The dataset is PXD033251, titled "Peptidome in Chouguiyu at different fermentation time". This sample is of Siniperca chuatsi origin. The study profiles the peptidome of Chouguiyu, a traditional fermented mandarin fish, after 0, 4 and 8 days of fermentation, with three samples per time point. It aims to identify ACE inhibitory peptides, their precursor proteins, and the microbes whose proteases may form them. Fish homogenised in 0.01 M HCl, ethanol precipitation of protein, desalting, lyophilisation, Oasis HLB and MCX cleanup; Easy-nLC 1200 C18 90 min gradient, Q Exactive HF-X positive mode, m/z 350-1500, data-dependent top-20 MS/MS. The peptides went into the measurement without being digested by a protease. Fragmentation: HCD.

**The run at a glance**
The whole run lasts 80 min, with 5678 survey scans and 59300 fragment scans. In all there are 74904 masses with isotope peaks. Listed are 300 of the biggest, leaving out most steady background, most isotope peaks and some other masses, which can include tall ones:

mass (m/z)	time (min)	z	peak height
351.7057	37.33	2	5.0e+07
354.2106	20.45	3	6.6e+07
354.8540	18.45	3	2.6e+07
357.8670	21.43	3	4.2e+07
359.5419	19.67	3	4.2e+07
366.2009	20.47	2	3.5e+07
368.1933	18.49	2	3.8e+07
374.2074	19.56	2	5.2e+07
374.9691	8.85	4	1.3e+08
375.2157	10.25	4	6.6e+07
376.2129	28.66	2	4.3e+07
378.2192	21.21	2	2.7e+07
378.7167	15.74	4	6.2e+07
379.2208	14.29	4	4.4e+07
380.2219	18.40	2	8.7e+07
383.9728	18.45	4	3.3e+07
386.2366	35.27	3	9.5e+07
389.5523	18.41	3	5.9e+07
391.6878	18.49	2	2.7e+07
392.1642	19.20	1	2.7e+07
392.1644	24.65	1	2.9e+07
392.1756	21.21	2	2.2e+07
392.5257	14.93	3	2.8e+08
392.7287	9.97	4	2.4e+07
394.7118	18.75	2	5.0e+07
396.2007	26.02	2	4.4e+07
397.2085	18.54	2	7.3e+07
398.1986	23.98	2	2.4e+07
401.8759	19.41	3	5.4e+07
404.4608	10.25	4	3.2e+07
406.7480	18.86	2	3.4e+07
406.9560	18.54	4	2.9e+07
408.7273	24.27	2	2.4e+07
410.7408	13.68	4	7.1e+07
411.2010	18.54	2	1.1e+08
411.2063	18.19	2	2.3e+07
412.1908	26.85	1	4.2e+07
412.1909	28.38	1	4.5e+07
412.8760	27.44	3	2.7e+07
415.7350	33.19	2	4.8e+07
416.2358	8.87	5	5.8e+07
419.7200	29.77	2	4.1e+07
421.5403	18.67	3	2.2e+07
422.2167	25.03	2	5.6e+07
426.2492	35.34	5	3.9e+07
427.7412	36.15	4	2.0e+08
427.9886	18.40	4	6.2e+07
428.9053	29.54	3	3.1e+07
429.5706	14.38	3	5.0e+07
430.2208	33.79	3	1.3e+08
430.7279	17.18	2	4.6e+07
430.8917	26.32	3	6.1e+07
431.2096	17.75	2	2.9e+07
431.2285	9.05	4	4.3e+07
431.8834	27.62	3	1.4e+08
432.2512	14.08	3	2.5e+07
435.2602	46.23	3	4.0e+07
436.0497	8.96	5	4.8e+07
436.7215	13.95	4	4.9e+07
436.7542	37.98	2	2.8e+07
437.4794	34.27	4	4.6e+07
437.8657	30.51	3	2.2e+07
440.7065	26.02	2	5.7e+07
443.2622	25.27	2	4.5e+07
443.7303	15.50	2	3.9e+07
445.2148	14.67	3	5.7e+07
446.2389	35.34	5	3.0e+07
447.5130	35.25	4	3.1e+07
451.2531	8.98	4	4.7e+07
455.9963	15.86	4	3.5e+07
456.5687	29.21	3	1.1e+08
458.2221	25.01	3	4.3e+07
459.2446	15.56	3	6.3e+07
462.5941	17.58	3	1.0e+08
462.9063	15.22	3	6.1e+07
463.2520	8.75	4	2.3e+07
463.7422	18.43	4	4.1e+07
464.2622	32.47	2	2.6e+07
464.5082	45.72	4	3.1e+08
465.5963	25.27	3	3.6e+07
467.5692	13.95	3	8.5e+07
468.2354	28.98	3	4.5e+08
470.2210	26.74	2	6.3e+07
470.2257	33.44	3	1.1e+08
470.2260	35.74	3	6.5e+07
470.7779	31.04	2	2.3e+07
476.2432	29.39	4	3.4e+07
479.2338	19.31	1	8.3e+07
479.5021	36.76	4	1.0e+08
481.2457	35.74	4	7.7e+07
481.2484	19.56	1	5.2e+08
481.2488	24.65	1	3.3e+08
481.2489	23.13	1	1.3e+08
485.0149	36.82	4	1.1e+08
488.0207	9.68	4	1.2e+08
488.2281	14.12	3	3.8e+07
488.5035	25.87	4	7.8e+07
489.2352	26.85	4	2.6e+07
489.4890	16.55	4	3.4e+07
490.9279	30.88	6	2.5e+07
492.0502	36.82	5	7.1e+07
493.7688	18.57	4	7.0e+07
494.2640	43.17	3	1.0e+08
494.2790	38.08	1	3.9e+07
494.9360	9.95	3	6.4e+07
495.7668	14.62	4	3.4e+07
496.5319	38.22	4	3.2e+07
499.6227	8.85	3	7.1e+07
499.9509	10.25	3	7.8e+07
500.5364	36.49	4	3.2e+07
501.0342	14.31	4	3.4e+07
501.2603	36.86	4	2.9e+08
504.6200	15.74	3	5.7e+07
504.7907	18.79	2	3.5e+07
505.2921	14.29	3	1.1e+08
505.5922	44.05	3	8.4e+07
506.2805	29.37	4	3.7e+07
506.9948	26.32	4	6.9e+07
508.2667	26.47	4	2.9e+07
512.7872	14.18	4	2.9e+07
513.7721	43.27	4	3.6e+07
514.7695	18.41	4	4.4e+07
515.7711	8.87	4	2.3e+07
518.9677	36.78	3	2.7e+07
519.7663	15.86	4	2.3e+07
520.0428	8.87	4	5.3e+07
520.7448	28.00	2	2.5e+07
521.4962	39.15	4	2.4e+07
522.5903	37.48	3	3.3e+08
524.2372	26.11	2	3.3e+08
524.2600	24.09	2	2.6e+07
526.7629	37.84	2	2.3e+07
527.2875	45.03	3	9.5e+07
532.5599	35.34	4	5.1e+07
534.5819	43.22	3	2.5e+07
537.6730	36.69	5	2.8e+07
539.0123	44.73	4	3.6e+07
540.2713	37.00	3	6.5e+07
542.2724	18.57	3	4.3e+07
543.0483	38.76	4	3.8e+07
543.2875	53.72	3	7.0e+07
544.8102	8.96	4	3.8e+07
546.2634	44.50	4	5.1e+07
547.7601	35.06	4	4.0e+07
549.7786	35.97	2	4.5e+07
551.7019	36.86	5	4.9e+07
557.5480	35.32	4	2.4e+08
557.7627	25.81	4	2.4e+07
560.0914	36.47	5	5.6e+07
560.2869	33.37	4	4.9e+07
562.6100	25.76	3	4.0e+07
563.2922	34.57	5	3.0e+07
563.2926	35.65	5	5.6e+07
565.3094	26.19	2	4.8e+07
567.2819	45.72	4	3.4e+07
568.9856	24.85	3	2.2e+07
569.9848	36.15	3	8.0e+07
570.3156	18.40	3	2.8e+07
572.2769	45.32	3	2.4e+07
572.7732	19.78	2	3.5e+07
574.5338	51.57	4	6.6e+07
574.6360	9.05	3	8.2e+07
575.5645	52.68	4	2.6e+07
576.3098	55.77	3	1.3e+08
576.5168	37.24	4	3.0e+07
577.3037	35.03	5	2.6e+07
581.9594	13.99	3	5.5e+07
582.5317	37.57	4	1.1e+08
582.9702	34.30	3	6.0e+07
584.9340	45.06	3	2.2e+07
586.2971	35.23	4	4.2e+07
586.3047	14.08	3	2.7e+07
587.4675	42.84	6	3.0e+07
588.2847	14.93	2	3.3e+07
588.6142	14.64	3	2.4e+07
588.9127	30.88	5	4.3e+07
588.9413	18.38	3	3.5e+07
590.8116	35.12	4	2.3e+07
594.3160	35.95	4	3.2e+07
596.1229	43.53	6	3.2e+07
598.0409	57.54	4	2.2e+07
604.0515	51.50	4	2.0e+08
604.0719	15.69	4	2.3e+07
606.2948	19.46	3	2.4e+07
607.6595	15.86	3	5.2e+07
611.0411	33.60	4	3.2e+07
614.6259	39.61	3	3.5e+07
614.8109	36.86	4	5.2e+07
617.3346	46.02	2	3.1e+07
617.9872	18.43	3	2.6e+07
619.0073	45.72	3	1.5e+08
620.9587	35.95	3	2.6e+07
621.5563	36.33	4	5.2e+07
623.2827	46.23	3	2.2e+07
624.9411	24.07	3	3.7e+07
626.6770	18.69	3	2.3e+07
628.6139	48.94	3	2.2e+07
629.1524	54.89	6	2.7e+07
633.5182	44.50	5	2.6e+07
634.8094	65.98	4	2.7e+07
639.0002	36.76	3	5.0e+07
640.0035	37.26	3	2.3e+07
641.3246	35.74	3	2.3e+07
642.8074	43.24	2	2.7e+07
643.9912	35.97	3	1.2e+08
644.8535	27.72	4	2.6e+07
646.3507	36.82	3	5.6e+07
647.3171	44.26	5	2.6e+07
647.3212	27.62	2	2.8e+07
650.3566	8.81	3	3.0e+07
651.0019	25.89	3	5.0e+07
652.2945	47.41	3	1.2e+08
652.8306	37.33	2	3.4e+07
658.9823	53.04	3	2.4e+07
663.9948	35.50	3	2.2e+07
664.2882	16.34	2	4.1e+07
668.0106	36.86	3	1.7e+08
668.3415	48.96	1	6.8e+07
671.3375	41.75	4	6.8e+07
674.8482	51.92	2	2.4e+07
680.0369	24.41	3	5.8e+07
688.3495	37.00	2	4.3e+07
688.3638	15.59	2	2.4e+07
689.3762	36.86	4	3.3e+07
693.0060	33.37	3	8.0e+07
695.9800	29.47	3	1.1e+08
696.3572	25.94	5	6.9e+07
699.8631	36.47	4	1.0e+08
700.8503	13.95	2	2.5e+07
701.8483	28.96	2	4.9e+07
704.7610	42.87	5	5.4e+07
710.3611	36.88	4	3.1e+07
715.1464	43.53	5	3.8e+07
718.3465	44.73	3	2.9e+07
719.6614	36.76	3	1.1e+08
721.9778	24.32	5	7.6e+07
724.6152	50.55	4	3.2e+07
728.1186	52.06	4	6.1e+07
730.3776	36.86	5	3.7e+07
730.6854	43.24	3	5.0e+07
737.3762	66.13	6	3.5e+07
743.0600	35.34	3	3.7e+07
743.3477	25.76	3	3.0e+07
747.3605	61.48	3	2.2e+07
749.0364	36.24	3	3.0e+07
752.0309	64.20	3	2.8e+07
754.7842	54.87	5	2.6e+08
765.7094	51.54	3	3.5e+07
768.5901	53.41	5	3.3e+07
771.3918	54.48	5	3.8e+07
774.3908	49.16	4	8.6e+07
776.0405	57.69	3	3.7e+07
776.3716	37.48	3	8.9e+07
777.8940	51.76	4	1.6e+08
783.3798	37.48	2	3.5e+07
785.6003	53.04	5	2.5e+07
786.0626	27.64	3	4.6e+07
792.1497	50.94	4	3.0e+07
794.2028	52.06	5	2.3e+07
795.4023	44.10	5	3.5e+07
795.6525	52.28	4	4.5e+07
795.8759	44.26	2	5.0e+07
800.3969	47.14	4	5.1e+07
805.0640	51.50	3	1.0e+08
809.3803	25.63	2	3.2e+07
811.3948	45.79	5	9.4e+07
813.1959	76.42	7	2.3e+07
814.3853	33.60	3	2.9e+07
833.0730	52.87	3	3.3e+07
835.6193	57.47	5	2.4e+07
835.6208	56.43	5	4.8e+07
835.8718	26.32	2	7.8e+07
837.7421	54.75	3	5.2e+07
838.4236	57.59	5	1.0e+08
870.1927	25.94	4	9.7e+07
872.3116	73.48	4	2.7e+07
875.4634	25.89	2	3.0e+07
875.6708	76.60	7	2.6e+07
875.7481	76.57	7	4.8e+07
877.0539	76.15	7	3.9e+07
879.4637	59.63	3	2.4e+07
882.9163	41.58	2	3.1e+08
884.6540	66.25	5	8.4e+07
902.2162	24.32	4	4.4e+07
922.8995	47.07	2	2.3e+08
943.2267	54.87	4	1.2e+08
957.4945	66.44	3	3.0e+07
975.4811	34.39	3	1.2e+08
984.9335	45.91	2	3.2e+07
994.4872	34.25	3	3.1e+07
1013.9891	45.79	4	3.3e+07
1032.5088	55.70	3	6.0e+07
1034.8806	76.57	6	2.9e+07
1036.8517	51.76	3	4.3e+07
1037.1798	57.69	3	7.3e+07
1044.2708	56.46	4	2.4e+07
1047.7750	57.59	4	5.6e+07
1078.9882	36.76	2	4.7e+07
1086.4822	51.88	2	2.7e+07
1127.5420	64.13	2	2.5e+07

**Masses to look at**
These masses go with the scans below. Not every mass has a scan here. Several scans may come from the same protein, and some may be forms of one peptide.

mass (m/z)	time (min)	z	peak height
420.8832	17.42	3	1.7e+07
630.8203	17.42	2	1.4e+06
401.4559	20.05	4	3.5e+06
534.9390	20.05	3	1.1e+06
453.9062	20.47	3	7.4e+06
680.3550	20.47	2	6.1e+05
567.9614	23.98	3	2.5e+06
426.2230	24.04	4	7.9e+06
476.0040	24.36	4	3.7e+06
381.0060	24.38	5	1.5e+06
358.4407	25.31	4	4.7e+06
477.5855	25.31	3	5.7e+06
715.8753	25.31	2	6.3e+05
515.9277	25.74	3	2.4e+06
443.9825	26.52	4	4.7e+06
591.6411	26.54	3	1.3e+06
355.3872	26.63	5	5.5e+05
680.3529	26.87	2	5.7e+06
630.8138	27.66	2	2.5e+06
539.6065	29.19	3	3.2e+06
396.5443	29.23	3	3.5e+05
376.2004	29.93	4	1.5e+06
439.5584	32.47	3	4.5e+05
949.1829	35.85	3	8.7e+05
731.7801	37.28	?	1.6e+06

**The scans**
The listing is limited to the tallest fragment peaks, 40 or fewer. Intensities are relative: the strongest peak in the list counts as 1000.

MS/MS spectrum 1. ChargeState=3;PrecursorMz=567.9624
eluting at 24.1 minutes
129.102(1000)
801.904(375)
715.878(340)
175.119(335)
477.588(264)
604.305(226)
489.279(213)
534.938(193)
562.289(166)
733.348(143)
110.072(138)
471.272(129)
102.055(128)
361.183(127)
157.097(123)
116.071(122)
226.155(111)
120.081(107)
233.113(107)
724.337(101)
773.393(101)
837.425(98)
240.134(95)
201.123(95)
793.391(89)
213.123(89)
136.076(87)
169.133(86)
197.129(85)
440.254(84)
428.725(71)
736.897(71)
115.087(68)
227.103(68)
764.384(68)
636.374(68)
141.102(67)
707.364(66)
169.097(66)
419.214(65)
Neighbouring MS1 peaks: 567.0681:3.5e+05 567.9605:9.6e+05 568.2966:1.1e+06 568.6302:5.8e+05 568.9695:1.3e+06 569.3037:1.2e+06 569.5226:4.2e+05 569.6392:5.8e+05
Top hit: VGDWRKNIEDKADR (secure, 99%)
From: Troponin I (B9VJM2, Siniperca chuatsi)
Peak annotations: y1 at 175.119, y3 at 361.183, y4 at 489.279, y5 at 604.305, y6 at 733.348, y11++ at 715.878, y11+++ at 477.588, y12++ at 773.393, y13++ at 801.904, y13+++ at 534.938, b2 at 157.097, b7++ at 428.725, b13++ at 764.384, y4-H2O at 471.272, y11-NH3++ at 707.364, y13-NH3++ at 793.391, a2 at 129.102, precursor-NH3+++ at 562.289, imm. E at 102.055

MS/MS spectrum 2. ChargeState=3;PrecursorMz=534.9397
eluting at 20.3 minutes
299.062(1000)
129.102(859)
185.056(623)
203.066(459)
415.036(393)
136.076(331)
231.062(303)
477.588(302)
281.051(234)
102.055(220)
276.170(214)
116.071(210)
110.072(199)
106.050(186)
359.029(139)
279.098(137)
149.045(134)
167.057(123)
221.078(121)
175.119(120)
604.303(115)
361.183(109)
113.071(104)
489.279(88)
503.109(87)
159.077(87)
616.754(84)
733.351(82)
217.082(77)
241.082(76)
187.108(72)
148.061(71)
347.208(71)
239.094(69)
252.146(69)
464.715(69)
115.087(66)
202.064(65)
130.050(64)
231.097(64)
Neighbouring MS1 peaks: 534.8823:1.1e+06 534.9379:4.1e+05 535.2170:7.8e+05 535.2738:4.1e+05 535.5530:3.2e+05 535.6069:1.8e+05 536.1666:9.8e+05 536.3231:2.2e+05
Compared with scan 1, the neutral mass is about 99.07 Da lighter. The peaks in common include that scan's y1, y3, y4, y5, y6 and y11+++.
Top hit: GDWRKNIEDKADR (probable, 90%)
From: Troponin I (B9VJM2, Siniperca chuatsi)
Peak annotations: y1 at 175.119, y3 at 361.183, y4 at 489.279, y5 at 604.303, y6 at 733.351, y11+++ at 477.588, imm. E at 102.055

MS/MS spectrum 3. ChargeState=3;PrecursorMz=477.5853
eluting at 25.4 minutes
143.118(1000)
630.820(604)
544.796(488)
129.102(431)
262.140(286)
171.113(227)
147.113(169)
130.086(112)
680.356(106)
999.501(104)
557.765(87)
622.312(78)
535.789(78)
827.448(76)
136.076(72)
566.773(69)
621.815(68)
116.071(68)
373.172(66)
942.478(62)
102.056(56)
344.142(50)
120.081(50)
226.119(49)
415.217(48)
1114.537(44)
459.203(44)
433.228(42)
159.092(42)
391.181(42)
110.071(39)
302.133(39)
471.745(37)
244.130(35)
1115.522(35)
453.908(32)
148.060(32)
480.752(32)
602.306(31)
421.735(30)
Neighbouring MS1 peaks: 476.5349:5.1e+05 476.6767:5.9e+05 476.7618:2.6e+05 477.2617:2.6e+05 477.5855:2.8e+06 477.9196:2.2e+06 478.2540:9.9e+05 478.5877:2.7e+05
Top hit: AVGDWRKNIEDK (secure, 99%)
From: Troponin I (B9VJM2, Siniperca chuatsi)
Peak annotations: y1 at 147.113, y2 at 262.140, y3 at 391.181, y8++ at 544.796, y9++ at 602.306, y10++ at 630.820, y11++ at 680.356, y11+++ at 453.908, b2 at 171.113, y1-H2O at 129.102, y1-NH3 at 130.086, y2-H2O at 244.130, y3-H2O at 373.172, y8-H2O++ at 535.789, y10-H2O++ at 621.815, y10-NH3++ at 622.312, a2 at 143.118, imm. E at 102.056, imm. W at 159.092

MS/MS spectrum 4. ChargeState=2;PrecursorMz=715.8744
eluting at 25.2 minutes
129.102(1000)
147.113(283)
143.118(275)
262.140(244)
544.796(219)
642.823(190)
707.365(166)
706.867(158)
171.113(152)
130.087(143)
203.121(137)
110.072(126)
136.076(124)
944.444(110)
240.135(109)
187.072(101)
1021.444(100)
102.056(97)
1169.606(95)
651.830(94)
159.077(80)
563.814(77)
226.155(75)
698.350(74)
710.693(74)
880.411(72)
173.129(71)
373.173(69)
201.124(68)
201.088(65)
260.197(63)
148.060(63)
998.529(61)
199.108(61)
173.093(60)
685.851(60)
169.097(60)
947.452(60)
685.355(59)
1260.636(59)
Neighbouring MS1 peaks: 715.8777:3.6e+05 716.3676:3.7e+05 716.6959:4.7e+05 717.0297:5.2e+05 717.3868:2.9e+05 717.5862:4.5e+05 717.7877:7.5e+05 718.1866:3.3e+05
Same neutral mass as scan 3, at another charge and at about the same time. Recurring here: scan 3's b2, y1, y2 and y8++.
Top hit: AVGDWRKNIEDK (probable, 90%)
From: Troponin I (B9VJM2, Siniperca chuatsi)
Peak annotations: y1 at 147.113, y2 at 262.140, y8++ at 544.796, y10 at 1260.636, b2 at 171.113, b10 at 1169.606, b11++ at 642.823, y1-H2O at 129.102, y1-NH3 at 130.087, y3-H2O at 373.173, a2 at 143.118, precursor-H2O++ at 706.867, precursor-NH3++ at 707.365, imm. E at 102.056

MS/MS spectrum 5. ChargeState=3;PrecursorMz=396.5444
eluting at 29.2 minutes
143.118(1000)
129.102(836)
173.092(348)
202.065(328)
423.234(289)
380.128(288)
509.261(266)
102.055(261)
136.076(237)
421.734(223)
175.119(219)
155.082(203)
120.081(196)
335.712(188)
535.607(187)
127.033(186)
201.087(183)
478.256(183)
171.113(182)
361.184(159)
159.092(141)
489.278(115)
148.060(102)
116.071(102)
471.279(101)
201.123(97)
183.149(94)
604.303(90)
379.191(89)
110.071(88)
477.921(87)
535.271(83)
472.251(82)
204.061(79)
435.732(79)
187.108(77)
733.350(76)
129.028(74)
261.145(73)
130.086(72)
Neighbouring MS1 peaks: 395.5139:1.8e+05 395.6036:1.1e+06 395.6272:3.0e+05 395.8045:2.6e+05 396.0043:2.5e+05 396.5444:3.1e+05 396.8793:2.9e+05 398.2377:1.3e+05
Compared with scan 3, the neutral mass is about 243.12 Da lighter. Recurring here: that scan's b2. Shifted by that mass, divided by the ion's charge: that scan's y3 to 148.060 (y1 here), y8++ to 423.234 (y6++ here), y10++ to 509.261 (y8++ here).
Top hit: AVGDWRKNIE (favoured, 80%)
From: Troponin I (B9VJM2, Siniperca chuatsi), if the peptide is right
Peak annotations: y1 at 148.060, y2 at 261.145, y6++ at 423.234, y8++ at 509.261, b2 at 171.113, a2 at 143.118, int. WRK at 471.279, imm. E at 102.055, imm. W at 159.092

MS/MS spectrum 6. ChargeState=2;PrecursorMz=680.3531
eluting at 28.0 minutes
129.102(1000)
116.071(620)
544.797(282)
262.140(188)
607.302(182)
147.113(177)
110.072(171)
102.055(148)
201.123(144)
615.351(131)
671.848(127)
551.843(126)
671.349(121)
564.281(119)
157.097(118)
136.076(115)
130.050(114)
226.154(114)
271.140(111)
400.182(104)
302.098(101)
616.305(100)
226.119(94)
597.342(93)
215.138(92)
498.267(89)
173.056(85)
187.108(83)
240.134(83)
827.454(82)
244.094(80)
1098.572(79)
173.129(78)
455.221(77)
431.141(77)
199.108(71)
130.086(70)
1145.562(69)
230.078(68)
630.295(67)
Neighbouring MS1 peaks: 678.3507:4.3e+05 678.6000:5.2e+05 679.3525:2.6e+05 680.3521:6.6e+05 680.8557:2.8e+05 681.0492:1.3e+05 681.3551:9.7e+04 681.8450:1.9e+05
Against scan 3, this peptide measures about 71.04 Da lighter. Shared peaks include that scan's y1, y2 and y8++.
Top hit: VGDWRKNIEDK (probable, 90%)
From: Troponin I (B9VJM2, Siniperca chuatsi)
Peak annotations: y1 at 147.113, y2 at 262.140, y8++ at 544.797, b2 at 157.097, b9 at 1098.572, b10++ at 607.302, y1-NH3 at 130.086, a2 at 129.102, precursor-H2O++ at 671.349, precursor-NH3++ at 671.848, int. GD at 173.056, imm. E at 102.055

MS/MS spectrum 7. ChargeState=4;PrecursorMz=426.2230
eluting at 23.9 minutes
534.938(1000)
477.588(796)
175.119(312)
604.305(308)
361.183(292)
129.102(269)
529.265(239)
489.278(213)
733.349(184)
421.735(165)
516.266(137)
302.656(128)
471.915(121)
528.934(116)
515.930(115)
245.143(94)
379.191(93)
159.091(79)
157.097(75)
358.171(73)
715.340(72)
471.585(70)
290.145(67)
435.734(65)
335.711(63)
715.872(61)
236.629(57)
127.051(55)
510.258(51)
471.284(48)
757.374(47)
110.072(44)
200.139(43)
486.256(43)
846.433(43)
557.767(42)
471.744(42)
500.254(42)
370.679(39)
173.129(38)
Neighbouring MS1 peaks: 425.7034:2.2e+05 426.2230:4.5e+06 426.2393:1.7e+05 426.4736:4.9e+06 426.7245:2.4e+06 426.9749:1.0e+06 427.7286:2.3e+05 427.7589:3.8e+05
Same neutral mass as scan 1, at another charge and at about the same time. The peaks in common include scan 1's y1, y3, y4, y5, y6, y11++, y11+++ and y13+++.
Top hit: VGDWRKNIEDKADR (secure, 99%)
From: Troponin I (B9VJM2, Siniperca chuatsi)
Peak annotations: y1 at 175.119, y2 at 290.145, y3 at 361.183, y4 at 489.278, y4++ at 245.143, y5 at 604.305, y5++ at 302.656, y6 at 733.349, y7 at 846.433, y11++ at 715.872, y11+++ at 477.588, y12+++ at 515.930, y13+++ at 534.938, b2 at 157.097, b12+++ at 471.585, y4-NH3++ at 236.629, y6-H2O at 715.340, y6-H2O++ at 358.171, a2 at 129.102, int. KA at 200.139, int. WRK at 471.284, int. IEDK at 486.256, imm. W at 159.091, y12+++ 13C at 516.266

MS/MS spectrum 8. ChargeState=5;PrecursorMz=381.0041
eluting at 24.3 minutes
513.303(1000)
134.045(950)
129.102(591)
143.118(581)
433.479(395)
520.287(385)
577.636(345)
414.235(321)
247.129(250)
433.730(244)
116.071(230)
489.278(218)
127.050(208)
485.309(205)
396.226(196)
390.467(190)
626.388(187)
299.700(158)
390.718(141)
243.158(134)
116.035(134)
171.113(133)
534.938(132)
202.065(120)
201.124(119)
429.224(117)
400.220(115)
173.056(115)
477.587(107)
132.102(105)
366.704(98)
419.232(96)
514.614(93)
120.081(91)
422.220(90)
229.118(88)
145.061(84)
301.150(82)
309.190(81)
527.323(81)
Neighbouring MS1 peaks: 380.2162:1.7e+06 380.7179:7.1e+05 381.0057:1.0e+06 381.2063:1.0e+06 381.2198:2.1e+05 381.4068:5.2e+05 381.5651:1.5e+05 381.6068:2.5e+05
Top hit: AVGDWRKNIEDKADRK (probable, 90%)
From: Troponin I (B9VJM2, Siniperca chuatsi)
Peak annotations: y4 at 489.278, y5++ at 309.190, y6++ at 366.704, y12+++ at 520.287, y14+++ at 577.636, b2 at 171.113, y1-H2O at 129.102, y7-H2O++ at 422.220, a2 at 143.118

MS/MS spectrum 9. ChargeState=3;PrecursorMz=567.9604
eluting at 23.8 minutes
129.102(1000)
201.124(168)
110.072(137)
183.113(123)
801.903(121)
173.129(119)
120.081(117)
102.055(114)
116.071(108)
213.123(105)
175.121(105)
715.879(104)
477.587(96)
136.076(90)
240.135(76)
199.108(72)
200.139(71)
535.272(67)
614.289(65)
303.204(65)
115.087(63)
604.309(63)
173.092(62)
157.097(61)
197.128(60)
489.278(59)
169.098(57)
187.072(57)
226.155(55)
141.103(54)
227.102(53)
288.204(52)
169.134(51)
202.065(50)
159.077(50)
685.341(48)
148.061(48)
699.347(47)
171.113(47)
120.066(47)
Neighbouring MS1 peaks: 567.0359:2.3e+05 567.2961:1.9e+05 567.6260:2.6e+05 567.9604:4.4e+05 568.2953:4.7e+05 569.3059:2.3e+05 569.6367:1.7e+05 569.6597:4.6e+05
Same neutral mass as scan 7, in a different charge state and at about the same time. Recurring here: that scan's b2, y1, y4, y5, y11++ and y11+++.
Top hit: VGDWRKNIEDKADR (probable, 90%)
From: Troponin I (B9VJM2, Siniperca chuatsi)
Peak annotations: y1 at 175.121, y4 at 489.278, y5 at 604.309, y11++ at 715.879, y11+++ at 477.587, y13++ at 801.903, b2 at 157.097, a2 at 129.102, imm. E at 102.055

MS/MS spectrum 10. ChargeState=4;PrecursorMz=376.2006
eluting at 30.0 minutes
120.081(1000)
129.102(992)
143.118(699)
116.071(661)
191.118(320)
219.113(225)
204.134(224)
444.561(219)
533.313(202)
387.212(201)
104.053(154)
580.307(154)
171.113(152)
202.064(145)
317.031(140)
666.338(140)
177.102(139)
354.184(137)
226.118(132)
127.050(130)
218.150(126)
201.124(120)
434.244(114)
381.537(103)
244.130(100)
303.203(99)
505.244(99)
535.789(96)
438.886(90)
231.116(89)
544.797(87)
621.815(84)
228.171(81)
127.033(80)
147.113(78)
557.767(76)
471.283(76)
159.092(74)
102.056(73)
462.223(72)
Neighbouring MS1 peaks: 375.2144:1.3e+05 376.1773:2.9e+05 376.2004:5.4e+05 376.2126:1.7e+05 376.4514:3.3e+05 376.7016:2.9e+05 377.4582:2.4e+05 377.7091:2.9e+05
Relative to scan 3, this peptide measures about 71.04 Da heavier. Shared peaks include that scan's b2. Shifted by that mass, divided by the ion's charge: scan 3's y1 to 218.150 (y2 here), y3 to 462.223 (y4 here), y10++ to 666.338 (y11++ here).
Top hit: AVGDWRKNIEDKA (probable, 90%)
From: Troponin I (B9VJM2, Siniperca chuatsi)
Peak annotations: y2 at 218.150, y4 at 462.223, y9+++ at 387.212, y11++ at 666.338, y11+++ at 444.561, b2 at 171.113, y2-NH3 at 201.124, a2 at 143.118, int. WRK at 471.283, imm. E at 102.056, imm. W at 159.092

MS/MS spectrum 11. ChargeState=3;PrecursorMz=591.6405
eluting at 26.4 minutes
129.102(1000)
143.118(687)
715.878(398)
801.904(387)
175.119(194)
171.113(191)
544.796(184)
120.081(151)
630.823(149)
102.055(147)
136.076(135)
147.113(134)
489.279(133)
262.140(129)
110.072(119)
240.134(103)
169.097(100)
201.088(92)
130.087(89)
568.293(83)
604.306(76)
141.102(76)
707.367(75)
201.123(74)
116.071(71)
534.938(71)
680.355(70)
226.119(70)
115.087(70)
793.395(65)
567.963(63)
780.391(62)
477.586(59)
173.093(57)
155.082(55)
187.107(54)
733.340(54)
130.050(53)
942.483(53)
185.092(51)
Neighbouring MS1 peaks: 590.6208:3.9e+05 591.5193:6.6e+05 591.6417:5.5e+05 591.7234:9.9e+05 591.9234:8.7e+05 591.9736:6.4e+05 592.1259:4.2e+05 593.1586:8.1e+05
Against scan 1, the neutral mass is about 71.03 Da heavier. Recurring here: scan 1's y1, y4, y5, y11++, y13++ and y13+++.
Top hit: AVGDWRKNIEDKADR (secure, 99%)
From: Troponin I (B9VJM2, Siniperca chuatsi)
Peak annotations: y1 at 175.119, y4 at 489.279, y5 at 604.306, y11++ at 715.878, y13++ at 801.904, y13+++ at 534.938, y14+++ at 567.963, b2 at 171.113, y11-NH3++ at 707.367, y13-NH3++ at 793.395, a2 at 143.118, imm. E at 102.055, y14+++ 13C at 568.293

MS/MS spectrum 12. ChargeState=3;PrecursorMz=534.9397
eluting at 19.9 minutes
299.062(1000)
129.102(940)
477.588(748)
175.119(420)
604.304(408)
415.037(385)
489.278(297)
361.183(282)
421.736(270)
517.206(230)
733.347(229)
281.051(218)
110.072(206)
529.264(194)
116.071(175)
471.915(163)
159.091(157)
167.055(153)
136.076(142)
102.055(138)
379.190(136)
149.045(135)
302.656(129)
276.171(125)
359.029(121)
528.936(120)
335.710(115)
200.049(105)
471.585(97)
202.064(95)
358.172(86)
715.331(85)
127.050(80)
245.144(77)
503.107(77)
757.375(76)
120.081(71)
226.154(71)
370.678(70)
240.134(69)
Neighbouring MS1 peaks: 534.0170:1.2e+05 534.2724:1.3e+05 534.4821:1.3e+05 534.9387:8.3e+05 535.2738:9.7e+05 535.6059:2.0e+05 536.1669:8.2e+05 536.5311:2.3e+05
The same precursor as scan 2 and at about the same time. The peaks in common include that scan's y1, y3, y4, y5, y6 and y11+++.
Top hit: GDWRKNIEDKADR (secure, 99%)
From: Troponin I (B9VJM2, Siniperca chuatsi)
Peak annotations: y1 at 175.119, y3 at 361.183, y4 at 489.278, y4++ at 245.144, y5 at 604.304, y5++ at 302.656, y6 at 733.347, y11+++ at 477.588, b6 at 757.375, b6++ at 379.190, y6-H2O at 715.331, y6-H2O++ at 358.172, b6-NH3++ at 370.678, precursor-H2O+++ at 528.936, precursor-NH3+++ at 529.264, imm. E at 102.055, imm. W at 159.091

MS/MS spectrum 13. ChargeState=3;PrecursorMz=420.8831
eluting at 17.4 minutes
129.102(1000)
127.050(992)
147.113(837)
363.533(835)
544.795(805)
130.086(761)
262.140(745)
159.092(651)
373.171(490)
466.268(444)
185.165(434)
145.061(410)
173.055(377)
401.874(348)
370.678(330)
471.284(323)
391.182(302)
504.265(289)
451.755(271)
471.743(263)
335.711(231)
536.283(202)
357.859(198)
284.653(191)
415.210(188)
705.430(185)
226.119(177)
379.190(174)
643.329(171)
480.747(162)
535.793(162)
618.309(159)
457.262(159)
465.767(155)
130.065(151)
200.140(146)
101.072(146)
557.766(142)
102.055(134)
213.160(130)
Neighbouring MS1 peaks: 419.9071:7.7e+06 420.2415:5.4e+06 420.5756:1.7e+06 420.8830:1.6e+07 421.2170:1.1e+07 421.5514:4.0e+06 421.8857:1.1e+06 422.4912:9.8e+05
Against scan 6, this peptide measures about 99.06 Da lighter. The peaks in common include scan 6's y1, y2 and y8++. Shifted by that mass, divided by the ion's charge: scan 6's b10++ to 557.766 (b9++ here).
Top hit: GDWRKNIEDK (secure, 99%)
From: Troponin I (B9VJM2, Siniperca chuatsi)
Peak annotations: y1 at 147.113, y2 at 262.140, y3 at 391.182, y4 at 504.265, y5 at 618.309, y7++ at 451.755, y8++ at 544.795, y8+++ at 363.533, y9+++ at 401.874, b2 at 173.055, b5 at 643.329, b6++ at 379.190, b9++ at 557.766, y1-H2O at 129.102, y1-NH3 at 130.086, y3-H2O at 373.171, y8-H2O++ at 535.793, y8-NH3++ at 536.283, b6-NH3++ at 370.678, a2 at 145.061, precursor-NH3+++ at 415.210, int. WRK at 471.284, imm. E at 102.055, imm. W at 159.092

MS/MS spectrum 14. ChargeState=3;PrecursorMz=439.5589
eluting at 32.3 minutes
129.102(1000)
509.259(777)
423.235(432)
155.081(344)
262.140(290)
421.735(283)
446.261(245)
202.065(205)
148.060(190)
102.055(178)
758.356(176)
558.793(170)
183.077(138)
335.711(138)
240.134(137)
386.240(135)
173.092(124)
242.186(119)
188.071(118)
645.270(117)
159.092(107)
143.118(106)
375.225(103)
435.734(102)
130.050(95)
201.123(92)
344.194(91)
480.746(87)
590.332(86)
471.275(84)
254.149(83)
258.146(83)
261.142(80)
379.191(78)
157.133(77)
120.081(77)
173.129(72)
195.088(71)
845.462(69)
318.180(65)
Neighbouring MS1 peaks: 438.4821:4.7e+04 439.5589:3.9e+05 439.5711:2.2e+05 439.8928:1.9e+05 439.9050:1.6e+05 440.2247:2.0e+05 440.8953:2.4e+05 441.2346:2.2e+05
Top hit: EAVGDWRKNIE (secure, 99%)
From: Troponin I (B9VJM2, Siniperca chuatsi)
Peak annotations: y1 at 148.060, y2 at 261.142, y6 at 845.462, y6++ at 423.235, y7++ at 480.746, y8++ at 509.259, y9++ at 558.793, y1-H2O at 130.050, b2-H2O at 183.077, a1 at 102.055, a2 at 173.092, imm. W at 159.092

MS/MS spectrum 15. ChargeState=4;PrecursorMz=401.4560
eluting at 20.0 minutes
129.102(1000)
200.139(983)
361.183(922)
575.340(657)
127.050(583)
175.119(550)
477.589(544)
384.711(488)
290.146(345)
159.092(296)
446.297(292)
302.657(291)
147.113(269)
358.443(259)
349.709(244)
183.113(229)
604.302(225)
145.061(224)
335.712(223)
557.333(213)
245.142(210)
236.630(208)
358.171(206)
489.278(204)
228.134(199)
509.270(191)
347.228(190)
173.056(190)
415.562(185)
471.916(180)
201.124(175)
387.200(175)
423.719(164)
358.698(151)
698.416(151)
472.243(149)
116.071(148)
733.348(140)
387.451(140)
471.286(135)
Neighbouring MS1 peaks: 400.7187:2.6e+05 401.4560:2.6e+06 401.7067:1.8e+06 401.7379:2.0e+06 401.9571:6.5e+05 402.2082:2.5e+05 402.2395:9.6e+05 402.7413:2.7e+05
The same neutral mass as scan 2, at another charge and at about the same time. The peaks in common include scan 2's y1, y3, y4, y5, y6 and y11+++.
Top hit: GDWRKNIEDKADR (secure, 99%)
From: Troponin I (B9VJM2, Siniperca chuatsi)
Peak annotations: y1 at 175.119, y2 at 290.146, y3 at 361.183, y4 at 489.278, y4++ at 245.142, y5 at 604.302, y5++ at 302.657, y6 at 733.348, y7++ at 423.719, y10+++ at 415.562, y11+++ at 477.589, y11++++ at 358.443, y12++++ at 387.200, b2 at 173.056, y4-NH3++ at 236.630, y6-H2O++ at 358.171, a2 at 145.061, int. KA at 200.139, int. NI at 228.134, int. WRK at 471.286, imm. W at 159.092, y12++++ 13C at 387.451

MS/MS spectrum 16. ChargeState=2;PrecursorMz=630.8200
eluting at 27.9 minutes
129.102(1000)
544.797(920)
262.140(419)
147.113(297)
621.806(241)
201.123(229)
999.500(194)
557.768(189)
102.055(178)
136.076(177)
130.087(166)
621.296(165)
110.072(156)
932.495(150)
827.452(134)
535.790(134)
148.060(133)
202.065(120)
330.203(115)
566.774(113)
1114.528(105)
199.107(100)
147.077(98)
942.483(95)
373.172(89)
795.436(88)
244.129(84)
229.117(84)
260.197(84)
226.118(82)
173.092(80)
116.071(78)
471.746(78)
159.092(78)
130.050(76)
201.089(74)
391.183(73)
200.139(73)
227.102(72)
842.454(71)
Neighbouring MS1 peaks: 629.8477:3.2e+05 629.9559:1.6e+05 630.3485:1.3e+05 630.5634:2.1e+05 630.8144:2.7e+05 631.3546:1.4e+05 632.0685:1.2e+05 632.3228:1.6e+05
The same neutral mass as scan 13, in a different charge state, but 11 min later. Recurring here: that scan's b9++, y1, y2, y3 and y8++.
Top hit: GDWRKNIEDK (probable, 90%)
From: Troponin I (B9VJM2, Siniperca chuatsi)
Peak annotations: y1 at 147.113, y2 at 262.140, y3 at 391.183, y8++ at 544.797, b8 at 999.500, b9 at 1114.528, b9++ at 557.768, y1-H2O at 129.102, y1-NH3 at 130.087, y2-H2O at 244.129, y3-H2O at 373.172, y8-H2O++ at 535.790, imm. E at 102.055, imm. W at 159.092

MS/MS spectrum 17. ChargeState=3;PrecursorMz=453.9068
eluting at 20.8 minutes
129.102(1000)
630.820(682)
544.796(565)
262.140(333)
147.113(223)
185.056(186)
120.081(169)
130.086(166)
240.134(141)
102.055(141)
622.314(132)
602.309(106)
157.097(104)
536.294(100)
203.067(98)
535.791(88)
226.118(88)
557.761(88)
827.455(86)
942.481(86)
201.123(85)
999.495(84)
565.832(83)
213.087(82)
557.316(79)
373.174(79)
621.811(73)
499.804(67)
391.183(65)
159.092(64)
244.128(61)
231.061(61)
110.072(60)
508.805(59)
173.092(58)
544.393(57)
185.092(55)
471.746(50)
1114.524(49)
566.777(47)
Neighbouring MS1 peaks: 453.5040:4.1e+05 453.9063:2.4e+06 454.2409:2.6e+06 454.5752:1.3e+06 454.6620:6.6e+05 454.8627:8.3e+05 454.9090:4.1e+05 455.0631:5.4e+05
Same neutral mass as scan 6, in a different charge state, but 7 min earlier. The peaks in common include scan 6's b2, y1, y2 and y8++.
Top hit: VGDWRKNIEDK (secure, 99%)
From: Troponin I (B9VJM2, Siniperca chuatsi)
Peak annotations: y1 at 147.113, y2 at 262.140, y3 at 391.183, y8++ at 544.796, y9++ at 602.309, y10++ at 630.820, b2 at 157.097, y1-NH3 at 130.086, y3-H2O at 373.174, y8-H2O++ at 535.791, y10-H2O++ at 621.811, a2 at 129.102, a3 at 244.128, imm. E at 102.055, imm. W at 159.092, y8-H2O++ 13C at 536.294

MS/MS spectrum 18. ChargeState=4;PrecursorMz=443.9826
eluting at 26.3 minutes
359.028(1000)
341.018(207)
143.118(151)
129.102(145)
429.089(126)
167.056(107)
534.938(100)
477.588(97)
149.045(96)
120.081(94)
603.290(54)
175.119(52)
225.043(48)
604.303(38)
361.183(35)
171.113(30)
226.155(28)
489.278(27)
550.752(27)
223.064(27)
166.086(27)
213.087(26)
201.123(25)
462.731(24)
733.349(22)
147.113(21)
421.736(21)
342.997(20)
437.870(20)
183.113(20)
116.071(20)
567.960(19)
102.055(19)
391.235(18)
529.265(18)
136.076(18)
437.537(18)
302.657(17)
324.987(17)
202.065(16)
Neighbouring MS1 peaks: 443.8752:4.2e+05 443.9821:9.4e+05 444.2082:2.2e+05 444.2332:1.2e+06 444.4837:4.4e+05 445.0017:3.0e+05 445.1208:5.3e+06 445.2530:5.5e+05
Same neutral mass as scan 11, at another charge and at about the same time. Recurring here: scan 11's b2, y1, y4, y5, y13+++ and y14+++.
Top hit: AVGDWRKNIEDKADR (secure, 99%)
From: Troponin I (B9VJM2, Siniperca chuatsi)
Peak annotations: y1 at 175.119, y3 at 361.183, y4 at 489.278, y5 at 604.303, y5++ at 302.657, y6 at 733.349, y11+++ at 477.588, y13+++ at 534.938, y14+++ at 567.960, b2 at 171.113, a2 at 143.118, imm. E at 102.055

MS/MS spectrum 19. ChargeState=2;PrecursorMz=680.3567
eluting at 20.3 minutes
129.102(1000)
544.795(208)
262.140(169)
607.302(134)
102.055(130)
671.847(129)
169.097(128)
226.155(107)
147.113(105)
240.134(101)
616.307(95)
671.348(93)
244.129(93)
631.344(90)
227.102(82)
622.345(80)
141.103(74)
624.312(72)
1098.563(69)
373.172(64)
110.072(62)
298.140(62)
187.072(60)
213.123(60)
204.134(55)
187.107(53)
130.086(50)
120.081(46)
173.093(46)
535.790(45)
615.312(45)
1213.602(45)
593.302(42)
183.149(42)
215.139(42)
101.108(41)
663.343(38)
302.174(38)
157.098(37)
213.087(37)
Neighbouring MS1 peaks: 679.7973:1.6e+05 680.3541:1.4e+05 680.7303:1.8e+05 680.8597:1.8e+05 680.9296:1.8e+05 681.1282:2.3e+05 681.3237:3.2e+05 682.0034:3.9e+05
The same neutral mass as scan 17, at another charge. The peaks in common include that scan's b2, y1, y2 and y8++.
Top hit: VGDWRKNIEDK (probable, 90%)
From: Troponin I (B9VJM2, Siniperca chuatsi)
Peak annotations: y1 at 147.113, y2 at 262.140, y8++ at 544.795, b2 at 157.098, b9 at 1098.563, b10 at 1213.602, b10++ at 607.302, y1-NH3 at 130.086, y3-H2O at 373.172, y8-H2O++ at 535.790, y9-H2O++ at 593.302, a2 at 129.102, a3 at 244.129, precursor-H2O++ at 671.348, precursor-NH3++ at 671.847, imm. K at 101.108, imm. E at 102.055

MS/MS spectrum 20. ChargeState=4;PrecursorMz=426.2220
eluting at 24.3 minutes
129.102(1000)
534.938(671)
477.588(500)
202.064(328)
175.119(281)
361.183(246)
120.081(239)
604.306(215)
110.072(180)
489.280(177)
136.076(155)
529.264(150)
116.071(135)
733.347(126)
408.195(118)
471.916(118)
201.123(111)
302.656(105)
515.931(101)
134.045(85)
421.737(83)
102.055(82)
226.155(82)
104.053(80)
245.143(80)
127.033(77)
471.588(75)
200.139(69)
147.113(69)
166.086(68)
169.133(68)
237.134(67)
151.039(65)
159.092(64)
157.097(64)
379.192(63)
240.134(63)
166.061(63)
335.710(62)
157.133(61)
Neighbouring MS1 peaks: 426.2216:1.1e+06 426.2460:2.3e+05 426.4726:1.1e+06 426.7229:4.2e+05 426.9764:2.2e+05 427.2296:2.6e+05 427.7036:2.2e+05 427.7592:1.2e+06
The same neutral mass as scan 9, at another charge and at about the same time. Recurring here: that scan's b2, y1, y4, y5 and y11+++.
Top hit: VGDWRKNIEDKADR (secure, 99%)
From: Troponin I (B9VJM2, Siniperca chuatsi)
Peak annotations: y1 at 175.119, y3 at 361.183, y4 at 489.280, y4++ at 245.143, y5 at 604.306, y5++ at 302.656, y6 at 733.347, y11+++ at 477.588, y12+++ at 515.931, y13+++ at 534.938, b2 at 157.097, a2 at 129.102, int. KA at 200.139, imm. E at 102.055, imm. W at 159.092

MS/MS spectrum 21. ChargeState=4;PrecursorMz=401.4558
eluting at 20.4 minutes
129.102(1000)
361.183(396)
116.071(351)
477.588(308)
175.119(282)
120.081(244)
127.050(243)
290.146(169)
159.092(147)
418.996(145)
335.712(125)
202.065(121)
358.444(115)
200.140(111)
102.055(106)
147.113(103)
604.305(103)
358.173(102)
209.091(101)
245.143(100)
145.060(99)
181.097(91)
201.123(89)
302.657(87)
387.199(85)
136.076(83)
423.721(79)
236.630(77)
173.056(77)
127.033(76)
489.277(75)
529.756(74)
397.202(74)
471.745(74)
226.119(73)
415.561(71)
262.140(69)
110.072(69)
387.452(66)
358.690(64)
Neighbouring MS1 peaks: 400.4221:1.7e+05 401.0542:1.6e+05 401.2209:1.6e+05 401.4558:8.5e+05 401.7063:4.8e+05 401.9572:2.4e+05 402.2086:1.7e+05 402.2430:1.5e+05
Same precursor as scan 15 and at about the same time. Recurring here: scan 15's y4++, y5, y5++, y7++, y10+++, y11+++, y11++++ and y12++++.
Top hit: GDWRKNIEDKADR (secure, 99%)
From: Troponin I (B9VJM2, Siniperca chuatsi)
Peak annotations: y1 at 175.119, y2 at 290.146, y3 at 361.183, y3++ at 181.097, y4 at 489.277, y4++ at 245.143, y5 at 604.305, y5++ at 302.657, y7++ at 423.721, y10+++ at 415.561, y11+++ at 477.588, y11++++ at 358.444, y12++++ at 387.199, b2 at 173.056, y4-NH3++ at 236.630, y6-H2O++ at 358.173, a2 at 145.060, precursor-NH3++++ at 397.202, int. KA at 200.140, imm. E at 102.055, imm. W at 159.092, y12++++ 13C at 387.452

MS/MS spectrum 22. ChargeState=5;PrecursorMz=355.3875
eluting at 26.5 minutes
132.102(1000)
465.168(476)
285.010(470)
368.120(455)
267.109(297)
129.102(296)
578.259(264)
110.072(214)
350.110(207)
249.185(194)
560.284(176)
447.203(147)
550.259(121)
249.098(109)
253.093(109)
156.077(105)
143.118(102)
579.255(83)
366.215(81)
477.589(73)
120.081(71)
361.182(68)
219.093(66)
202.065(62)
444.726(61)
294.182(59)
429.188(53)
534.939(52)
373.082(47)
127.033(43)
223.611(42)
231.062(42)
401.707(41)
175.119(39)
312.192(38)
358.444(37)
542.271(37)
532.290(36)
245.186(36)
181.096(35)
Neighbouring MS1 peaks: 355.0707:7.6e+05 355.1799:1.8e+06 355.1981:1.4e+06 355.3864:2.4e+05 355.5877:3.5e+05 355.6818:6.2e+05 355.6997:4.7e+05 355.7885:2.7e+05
Same neutral mass as scan 18, in a different charge state and at about the same time. Shared peaks include that scan's y1, y3, y11+++ and y13+++.
Top hit: AVGDWRKNIEDKADR (probable, 90%)
From: Troponin I (B9VJM2, Siniperca chuatsi)
Peak annotations: y1 at 175.119, y3 at 361.182, y3++ at 181.096, y11+++ at 477.589, y13+++ at 534.939, a2 at 143.118

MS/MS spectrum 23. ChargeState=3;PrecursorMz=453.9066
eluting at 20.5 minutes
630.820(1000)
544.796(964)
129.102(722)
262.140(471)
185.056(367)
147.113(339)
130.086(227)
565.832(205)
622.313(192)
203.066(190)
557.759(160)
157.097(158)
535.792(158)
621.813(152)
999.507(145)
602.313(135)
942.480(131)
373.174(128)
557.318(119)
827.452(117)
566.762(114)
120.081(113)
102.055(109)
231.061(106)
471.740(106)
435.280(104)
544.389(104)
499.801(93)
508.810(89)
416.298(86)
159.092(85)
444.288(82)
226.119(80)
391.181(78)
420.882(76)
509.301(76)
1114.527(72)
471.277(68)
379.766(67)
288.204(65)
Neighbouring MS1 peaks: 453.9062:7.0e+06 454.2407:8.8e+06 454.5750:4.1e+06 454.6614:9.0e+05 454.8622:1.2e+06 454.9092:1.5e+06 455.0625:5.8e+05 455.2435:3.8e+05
The same precursor as scan 17 and at about the same time. The peaks in common include that scan's b2, y1, y2, y3, y8++, y9++ and y10++.
Top hit: VGDWRKNIEDK (secure, 99%)
From: Troponin I (B9VJM2, Siniperca chuatsi)
Peak annotations: y1 at 147.113, y2 at 262.140, y3 at 391.181, y8++ at 544.796, y9++ at 602.313, y10++ at 630.820, y10+++ at 420.882, b2 at 157.097, y1-NH3 at 130.086, y3-H2O at 373.174, y8-H2O++ at 535.792, y10-H2O++ at 621.813, y10-NH3++ at 622.313, a2 at 129.102, imm. E at 102.055, imm. W at 159.092

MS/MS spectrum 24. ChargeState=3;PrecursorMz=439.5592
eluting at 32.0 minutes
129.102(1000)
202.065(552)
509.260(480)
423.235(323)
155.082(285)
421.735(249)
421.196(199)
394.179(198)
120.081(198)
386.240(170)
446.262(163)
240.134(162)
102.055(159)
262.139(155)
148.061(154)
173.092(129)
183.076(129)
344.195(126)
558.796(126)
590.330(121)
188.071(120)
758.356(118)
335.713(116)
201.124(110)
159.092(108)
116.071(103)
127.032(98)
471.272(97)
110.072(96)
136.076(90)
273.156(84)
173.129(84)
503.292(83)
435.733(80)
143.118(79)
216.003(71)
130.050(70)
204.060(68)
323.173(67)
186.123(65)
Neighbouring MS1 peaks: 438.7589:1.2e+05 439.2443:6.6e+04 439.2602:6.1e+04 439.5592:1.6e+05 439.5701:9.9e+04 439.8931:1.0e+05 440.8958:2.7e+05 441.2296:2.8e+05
Same precursor as scan 14 and at about the same time. The peaks in common include scan 14's y1, y6++, y8++ and y9++.
Top hit: EAVGDWRKNIE (secure, 99%)
From: Troponin I (B9VJM2, Siniperca chuatsi)
Peak annotations: y1 at 148.061, y4 at 503.292, y6++ at 423.235, y8++ at 509.260, y9++ at 558.796, y1-H2O at 130.050, b2-H2O at 183.076, a1 at 102.055, a2 at 173.092, imm. W at 159.092

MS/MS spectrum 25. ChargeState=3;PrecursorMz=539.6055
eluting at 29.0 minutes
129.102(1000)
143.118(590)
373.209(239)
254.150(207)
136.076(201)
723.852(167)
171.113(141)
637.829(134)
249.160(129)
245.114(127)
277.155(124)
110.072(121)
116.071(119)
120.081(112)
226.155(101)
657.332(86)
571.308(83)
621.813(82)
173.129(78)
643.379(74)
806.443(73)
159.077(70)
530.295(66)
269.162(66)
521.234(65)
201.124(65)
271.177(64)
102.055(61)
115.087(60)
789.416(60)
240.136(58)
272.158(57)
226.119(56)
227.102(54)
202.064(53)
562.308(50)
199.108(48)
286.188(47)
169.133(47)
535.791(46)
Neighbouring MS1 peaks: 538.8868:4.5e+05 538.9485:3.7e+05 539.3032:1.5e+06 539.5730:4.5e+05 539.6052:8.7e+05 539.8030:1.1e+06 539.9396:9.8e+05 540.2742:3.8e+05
Compared with scan 11, the neutral mass is about 156.10 Da lighter. The peaks in common include that scan's b2. Shifted by that mass, divided by the ion's charge: that scan's y11++ to 637.829 (y10++ here), y13++ to 723.852 (y12++ here).
Top hit: AVGDWRKNIEDKAD (uncertain, 60%)
From: Troponin I (B9VJM2, Siniperca chuatsi), if the peptide is right
Peak annotations: y10++ at 637.829, y12++ at 723.852, b2 at 171.113, y9-H2O++ at 535.791, a2 at 143.118, imm. E at 102.055

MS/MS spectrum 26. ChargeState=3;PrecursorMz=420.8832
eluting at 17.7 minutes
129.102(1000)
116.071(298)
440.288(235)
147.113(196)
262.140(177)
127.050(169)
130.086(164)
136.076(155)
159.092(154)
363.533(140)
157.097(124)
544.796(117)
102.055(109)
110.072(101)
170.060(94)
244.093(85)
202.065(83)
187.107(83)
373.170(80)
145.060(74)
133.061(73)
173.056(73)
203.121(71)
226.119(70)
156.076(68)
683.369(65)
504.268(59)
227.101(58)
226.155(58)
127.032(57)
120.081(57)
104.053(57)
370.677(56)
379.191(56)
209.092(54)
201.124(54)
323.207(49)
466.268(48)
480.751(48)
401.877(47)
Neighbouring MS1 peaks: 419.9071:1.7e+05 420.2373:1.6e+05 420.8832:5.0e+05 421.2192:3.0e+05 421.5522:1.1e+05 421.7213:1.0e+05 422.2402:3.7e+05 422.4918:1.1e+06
Same precursor as scan 13 and at about the same time. Shared peaks include scan 13's b2, b6++, y1, y2, y4, y8++, y8+++ and y9+++.
Top hit: GDWRKNIEDK (probable, 90%)
From: Troponin I (B9VJM2, Siniperca chuatsi)
Peak annotations: y1 at 147.113, y2 at 262.140, y4 at 504.268, y8++ at 544.796, y8+++ at 363.533, y9+++ at 401.877, b2 at 173.056, b6++ at 379.191, y1-H2O at 129.102, y1-NH3 at 130.086, y3-H2O at 373.170, b6-NH3++ at 370.677, a2 at 145.060, imm. E at 102.055, imm. W at 159.092

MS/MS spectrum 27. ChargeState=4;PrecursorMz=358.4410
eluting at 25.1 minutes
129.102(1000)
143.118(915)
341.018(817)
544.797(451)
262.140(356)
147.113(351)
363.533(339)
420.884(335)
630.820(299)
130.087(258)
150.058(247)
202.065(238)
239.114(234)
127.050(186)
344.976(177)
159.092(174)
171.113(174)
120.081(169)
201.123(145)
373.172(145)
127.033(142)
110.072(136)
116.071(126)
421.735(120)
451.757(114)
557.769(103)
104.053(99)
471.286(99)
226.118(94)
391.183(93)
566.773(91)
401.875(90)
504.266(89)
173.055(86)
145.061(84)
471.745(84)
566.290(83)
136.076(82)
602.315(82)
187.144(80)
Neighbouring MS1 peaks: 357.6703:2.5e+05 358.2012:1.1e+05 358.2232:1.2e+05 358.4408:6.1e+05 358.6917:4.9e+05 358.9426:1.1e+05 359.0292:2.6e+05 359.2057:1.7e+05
The same neutral mass as scan 4, in a different charge state and at about the same time. Recurring here: that scan's b2, y1, y2 and y8++.
Top hit: AVGDWRKNIEDK (secure, 99%)
From: Troponin I (B9VJM2, Siniperca chuatsi)
Peak annotations: y1 at 147.113, y2 at 262.140, y3 at 391.183, y4 at 504.266, y7++ at 451.757, y8++ at 544.797, y8+++ at 363.533, y9++ at 602.315, y9+++ at 401.875, y10++ at 630.820, y10+++ at 420.884, b2 at 171.113, y1-H2O at 129.102, y1-NH3 at 130.087, y3-H2O at 373.172, a2 at 143.118, int. GD-CO at 145.061, int. GD at 173.055, int. WRK at 471.286, imm. W at 159.092

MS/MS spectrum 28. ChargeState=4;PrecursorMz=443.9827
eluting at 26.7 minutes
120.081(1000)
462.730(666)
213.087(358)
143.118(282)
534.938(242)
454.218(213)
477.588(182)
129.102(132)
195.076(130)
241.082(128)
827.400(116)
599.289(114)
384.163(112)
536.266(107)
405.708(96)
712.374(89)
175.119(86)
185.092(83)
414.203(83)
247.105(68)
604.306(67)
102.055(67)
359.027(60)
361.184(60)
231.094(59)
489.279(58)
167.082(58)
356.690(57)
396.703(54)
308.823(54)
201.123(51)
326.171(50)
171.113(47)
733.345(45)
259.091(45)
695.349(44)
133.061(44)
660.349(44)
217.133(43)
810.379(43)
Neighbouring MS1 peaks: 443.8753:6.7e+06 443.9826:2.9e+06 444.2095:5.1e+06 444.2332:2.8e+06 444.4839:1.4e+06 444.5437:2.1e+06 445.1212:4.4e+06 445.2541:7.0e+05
The same precursor as scan 18 and at about the same time. The peaks in common include scan 18's b2, y1, y3, y4, y5, y6, y11+++ and y13+++.
Top hit: AVGDWRKNIEDKADR (secure, 99%)
From: Troponin I (B9VJM2, Siniperca chuatsi)
Peak annotations: y1 at 175.119, y3 at 361.184, y4 at 489.279, y5 at 604.306, y6 at 733.345, y11+++ at 477.588, y13+++ at 534.938, b2 at 171.113, a2 at 143.118, imm. E at 102.055

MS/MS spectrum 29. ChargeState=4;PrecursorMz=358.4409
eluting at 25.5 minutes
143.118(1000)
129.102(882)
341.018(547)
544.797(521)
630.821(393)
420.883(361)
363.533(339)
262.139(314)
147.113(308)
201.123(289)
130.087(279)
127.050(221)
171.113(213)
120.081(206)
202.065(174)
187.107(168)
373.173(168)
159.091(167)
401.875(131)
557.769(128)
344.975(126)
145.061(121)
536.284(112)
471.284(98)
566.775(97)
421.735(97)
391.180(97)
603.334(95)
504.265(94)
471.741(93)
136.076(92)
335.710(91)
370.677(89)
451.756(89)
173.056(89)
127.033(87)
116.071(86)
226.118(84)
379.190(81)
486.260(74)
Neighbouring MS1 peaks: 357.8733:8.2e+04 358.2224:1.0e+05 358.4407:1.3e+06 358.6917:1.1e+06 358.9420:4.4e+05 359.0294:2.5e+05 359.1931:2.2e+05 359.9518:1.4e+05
The same neutral mass as scan 4, at another charge and at about the same time. The peaks in common include scan 4's b2, y1, y2 and y8++.
Top hit: AVGDWRKNIEDK (secure, 99%)
From: Troponin I (B9VJM2, Siniperca chuatsi)
Peak annotations: y1 at 147.113, y2 at 262.139, y3 at 391.180, y4 at 504.265, y7++ at 451.756, y8++ at 544.797, y8+++ at 363.533, y9+++ at 401.875, y10++ at 630.821, y10+++ at 420.883, b2 at 171.113, y1-H2O at 129.102, y1-NH3 at 130.087, y3-H2O at 373.173, y4-H2O at 486.260, y8-NH3++ at 536.284, a2 at 143.118, int. GD-CO at 145.061, int. GD at 173.056, int. WRK at 471.284, imm. W at 159.091

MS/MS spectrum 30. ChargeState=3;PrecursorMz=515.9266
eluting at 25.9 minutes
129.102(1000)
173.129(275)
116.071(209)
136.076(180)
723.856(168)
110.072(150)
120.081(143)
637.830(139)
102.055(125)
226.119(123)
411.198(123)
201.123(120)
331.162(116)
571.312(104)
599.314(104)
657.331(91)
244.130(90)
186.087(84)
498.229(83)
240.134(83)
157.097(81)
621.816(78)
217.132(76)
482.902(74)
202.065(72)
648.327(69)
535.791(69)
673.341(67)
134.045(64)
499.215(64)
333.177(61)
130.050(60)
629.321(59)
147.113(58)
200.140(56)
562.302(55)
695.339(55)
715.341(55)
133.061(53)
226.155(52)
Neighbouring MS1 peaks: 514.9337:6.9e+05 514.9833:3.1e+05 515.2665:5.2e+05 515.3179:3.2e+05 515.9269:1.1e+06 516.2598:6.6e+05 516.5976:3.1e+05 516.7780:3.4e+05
Against scan 20, the neutral mass is about 156.10 Da lighter. The peaks in common include scan 20's b2. Moved by the same mass, divided by the ion's charge: that scan's y4 to 333.177 (y3 here), y13+++ to 482.902 (y12+++ here).
Top hit: VGDWRKNIEDKAD (probable, 90%)
From: Troponin I (B9VJM2, Siniperca chuatsi)
Peak annotations: y1 at 134.045, y3 at 333.177, y10++ at 637.830, y11++ at 695.339, y12++ at 723.856, y12+++ at 482.902, b2 at 157.097, y10-NH3++ at 629.321, y12-NH3++ at 715.341, a2 at 129.102, a3 at 244.130, imm. E at 102.055

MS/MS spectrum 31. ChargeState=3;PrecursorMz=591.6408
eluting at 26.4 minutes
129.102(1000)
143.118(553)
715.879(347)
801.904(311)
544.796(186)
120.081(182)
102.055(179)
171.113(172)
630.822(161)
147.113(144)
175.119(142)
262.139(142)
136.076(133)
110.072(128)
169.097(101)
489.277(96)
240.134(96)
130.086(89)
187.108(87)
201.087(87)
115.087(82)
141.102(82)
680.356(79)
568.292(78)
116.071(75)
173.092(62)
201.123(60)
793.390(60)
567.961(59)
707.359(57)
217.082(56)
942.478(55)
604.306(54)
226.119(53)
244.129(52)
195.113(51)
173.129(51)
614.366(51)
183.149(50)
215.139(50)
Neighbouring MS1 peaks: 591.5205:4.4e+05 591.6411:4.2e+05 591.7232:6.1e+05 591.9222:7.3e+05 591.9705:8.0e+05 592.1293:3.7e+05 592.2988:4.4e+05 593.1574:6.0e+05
Same neutral mass as scan 18, in a different charge state and at about the same time. The peaks in common include scan 18's b2, y1, y4, y5 and y14+++.
Top hit: AVGDWRKNIEDKADR (probable, 90%)
From: Troponin I (B9VJM2, Siniperca chuatsi)
Peak annotations: y1 at 175.119, y4 at 489.277, y5 at 604.306, y11++ at 715.879, y13++ at 801.904, y14+++ at 567.961, b2 at 171.113, y13-NH3++ at 793.390, a2 at 143.118, imm. E at 102.055, y14+++ 13C at 568.292

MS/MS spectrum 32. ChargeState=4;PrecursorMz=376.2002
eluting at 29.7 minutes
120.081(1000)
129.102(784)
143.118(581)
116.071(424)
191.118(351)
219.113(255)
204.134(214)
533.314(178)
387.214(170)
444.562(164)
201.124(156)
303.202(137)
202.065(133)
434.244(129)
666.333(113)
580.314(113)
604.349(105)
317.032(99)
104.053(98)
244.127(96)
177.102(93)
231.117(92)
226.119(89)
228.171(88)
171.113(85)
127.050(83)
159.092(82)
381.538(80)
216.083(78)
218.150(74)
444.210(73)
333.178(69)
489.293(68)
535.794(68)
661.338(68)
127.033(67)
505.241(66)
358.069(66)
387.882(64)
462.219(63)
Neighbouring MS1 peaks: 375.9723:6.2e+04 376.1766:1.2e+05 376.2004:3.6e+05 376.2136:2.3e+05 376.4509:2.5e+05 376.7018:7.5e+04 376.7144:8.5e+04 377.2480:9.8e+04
The same precursor as scan 10 and at about the same time. The peaks in common include that scan's b2, y2, y4, y9+++, y11++ and y11+++.
Top hit: AVGDWRKNIEDKA (probable, 90%)
From: Troponin I (B9VJM2, Siniperca chuatsi)
Peak annotations: y2 at 218.150, y3 at 333.178, y4 at 462.219, y9++ at 580.314, y9+++ at 387.214, y11++ at 666.333, y11+++ at 444.562, b2 at 171.113, y2-NH3 at 201.124, y4-H2O at 444.210, a2 at 143.118, imm. W at 159.092

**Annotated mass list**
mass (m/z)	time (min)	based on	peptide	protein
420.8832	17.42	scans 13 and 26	GDWRKNIEDK	Troponin I (B9VJM2)
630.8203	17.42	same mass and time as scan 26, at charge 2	GDWRKNIEDK	Troponin I (B9VJM2)
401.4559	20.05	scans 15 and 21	GDWRKNIEDKADR	Troponin I (B9VJM2)
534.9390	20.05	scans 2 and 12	GDWRKNIEDKADR	Troponin I (B9VJM2)
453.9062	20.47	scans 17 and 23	VGDWRKNIEDK	Troponin I (B9VJM2)
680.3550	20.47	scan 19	VGDWRKNIEDK	Troponin I (B9VJM2)
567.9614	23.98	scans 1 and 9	VGDWRKNIEDKADR	Troponin I (B9VJM2)
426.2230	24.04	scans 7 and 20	VGDWRKNIEDKADR	Troponin I (B9VJM2)
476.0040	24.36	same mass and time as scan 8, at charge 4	AVGDWRKNIEDKADRK	Troponin I (B9VJM2)
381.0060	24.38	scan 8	AVGDWRKNIEDKADRK	Troponin I (B9VJM2)
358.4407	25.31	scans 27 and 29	AVGDWRKNIEDK	Troponin I (B9VJM2)
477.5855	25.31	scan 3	AVGDWRKNIEDK	Troponin I (B9VJM2)
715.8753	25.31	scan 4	AVGDWRKNIEDK	Troponin I (B9VJM2)
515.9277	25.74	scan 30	VGDWRKNIEDKAD	Troponin I (B9VJM2)
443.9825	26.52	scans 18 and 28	AVGDWRKNIEDKADR	Troponin I (B9VJM2)
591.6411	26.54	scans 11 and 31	AVGDWRKNIEDKADR	Troponin I (B9VJM2)
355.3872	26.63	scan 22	AVGDWRKNIEDKADR	Troponin I (B9VJM2)
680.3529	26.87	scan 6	VGDWRKNIEDK	Troponin I (B9VJM2)
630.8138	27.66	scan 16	GDWRKNIEDK	Troponin I (B9VJM2)
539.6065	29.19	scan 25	AVGDWRKNIEDKAD (uncertain)	Troponin I (B9VJM2), if the peptide is right
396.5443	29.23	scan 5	AVGDWRKNIE (uncertain)	Troponin I (B9VJM2), if the peptide is right
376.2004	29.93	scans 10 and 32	AVGDWRKNIEDKA	Troponin I (B9VJM2)
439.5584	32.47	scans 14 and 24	EAVGDWRKNIE	Troponin I (B9VJM2)
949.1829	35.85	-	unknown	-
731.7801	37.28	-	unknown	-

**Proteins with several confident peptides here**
- Scans 1, 2, 3, 4, 6, 7, 8, 9, 10, 11, 12, 13, 14, 15, 16, 17, 18, 19, 20, 21, 22, 23, 24, 26, 27, 28, 29, 30, 31 and 32: 10 peptides of Troponin I (B9VJM2, Siniperca chuatsi). These scans cover residues 149-165 of its 171 residues. Scans 5 and 25 may belong here too.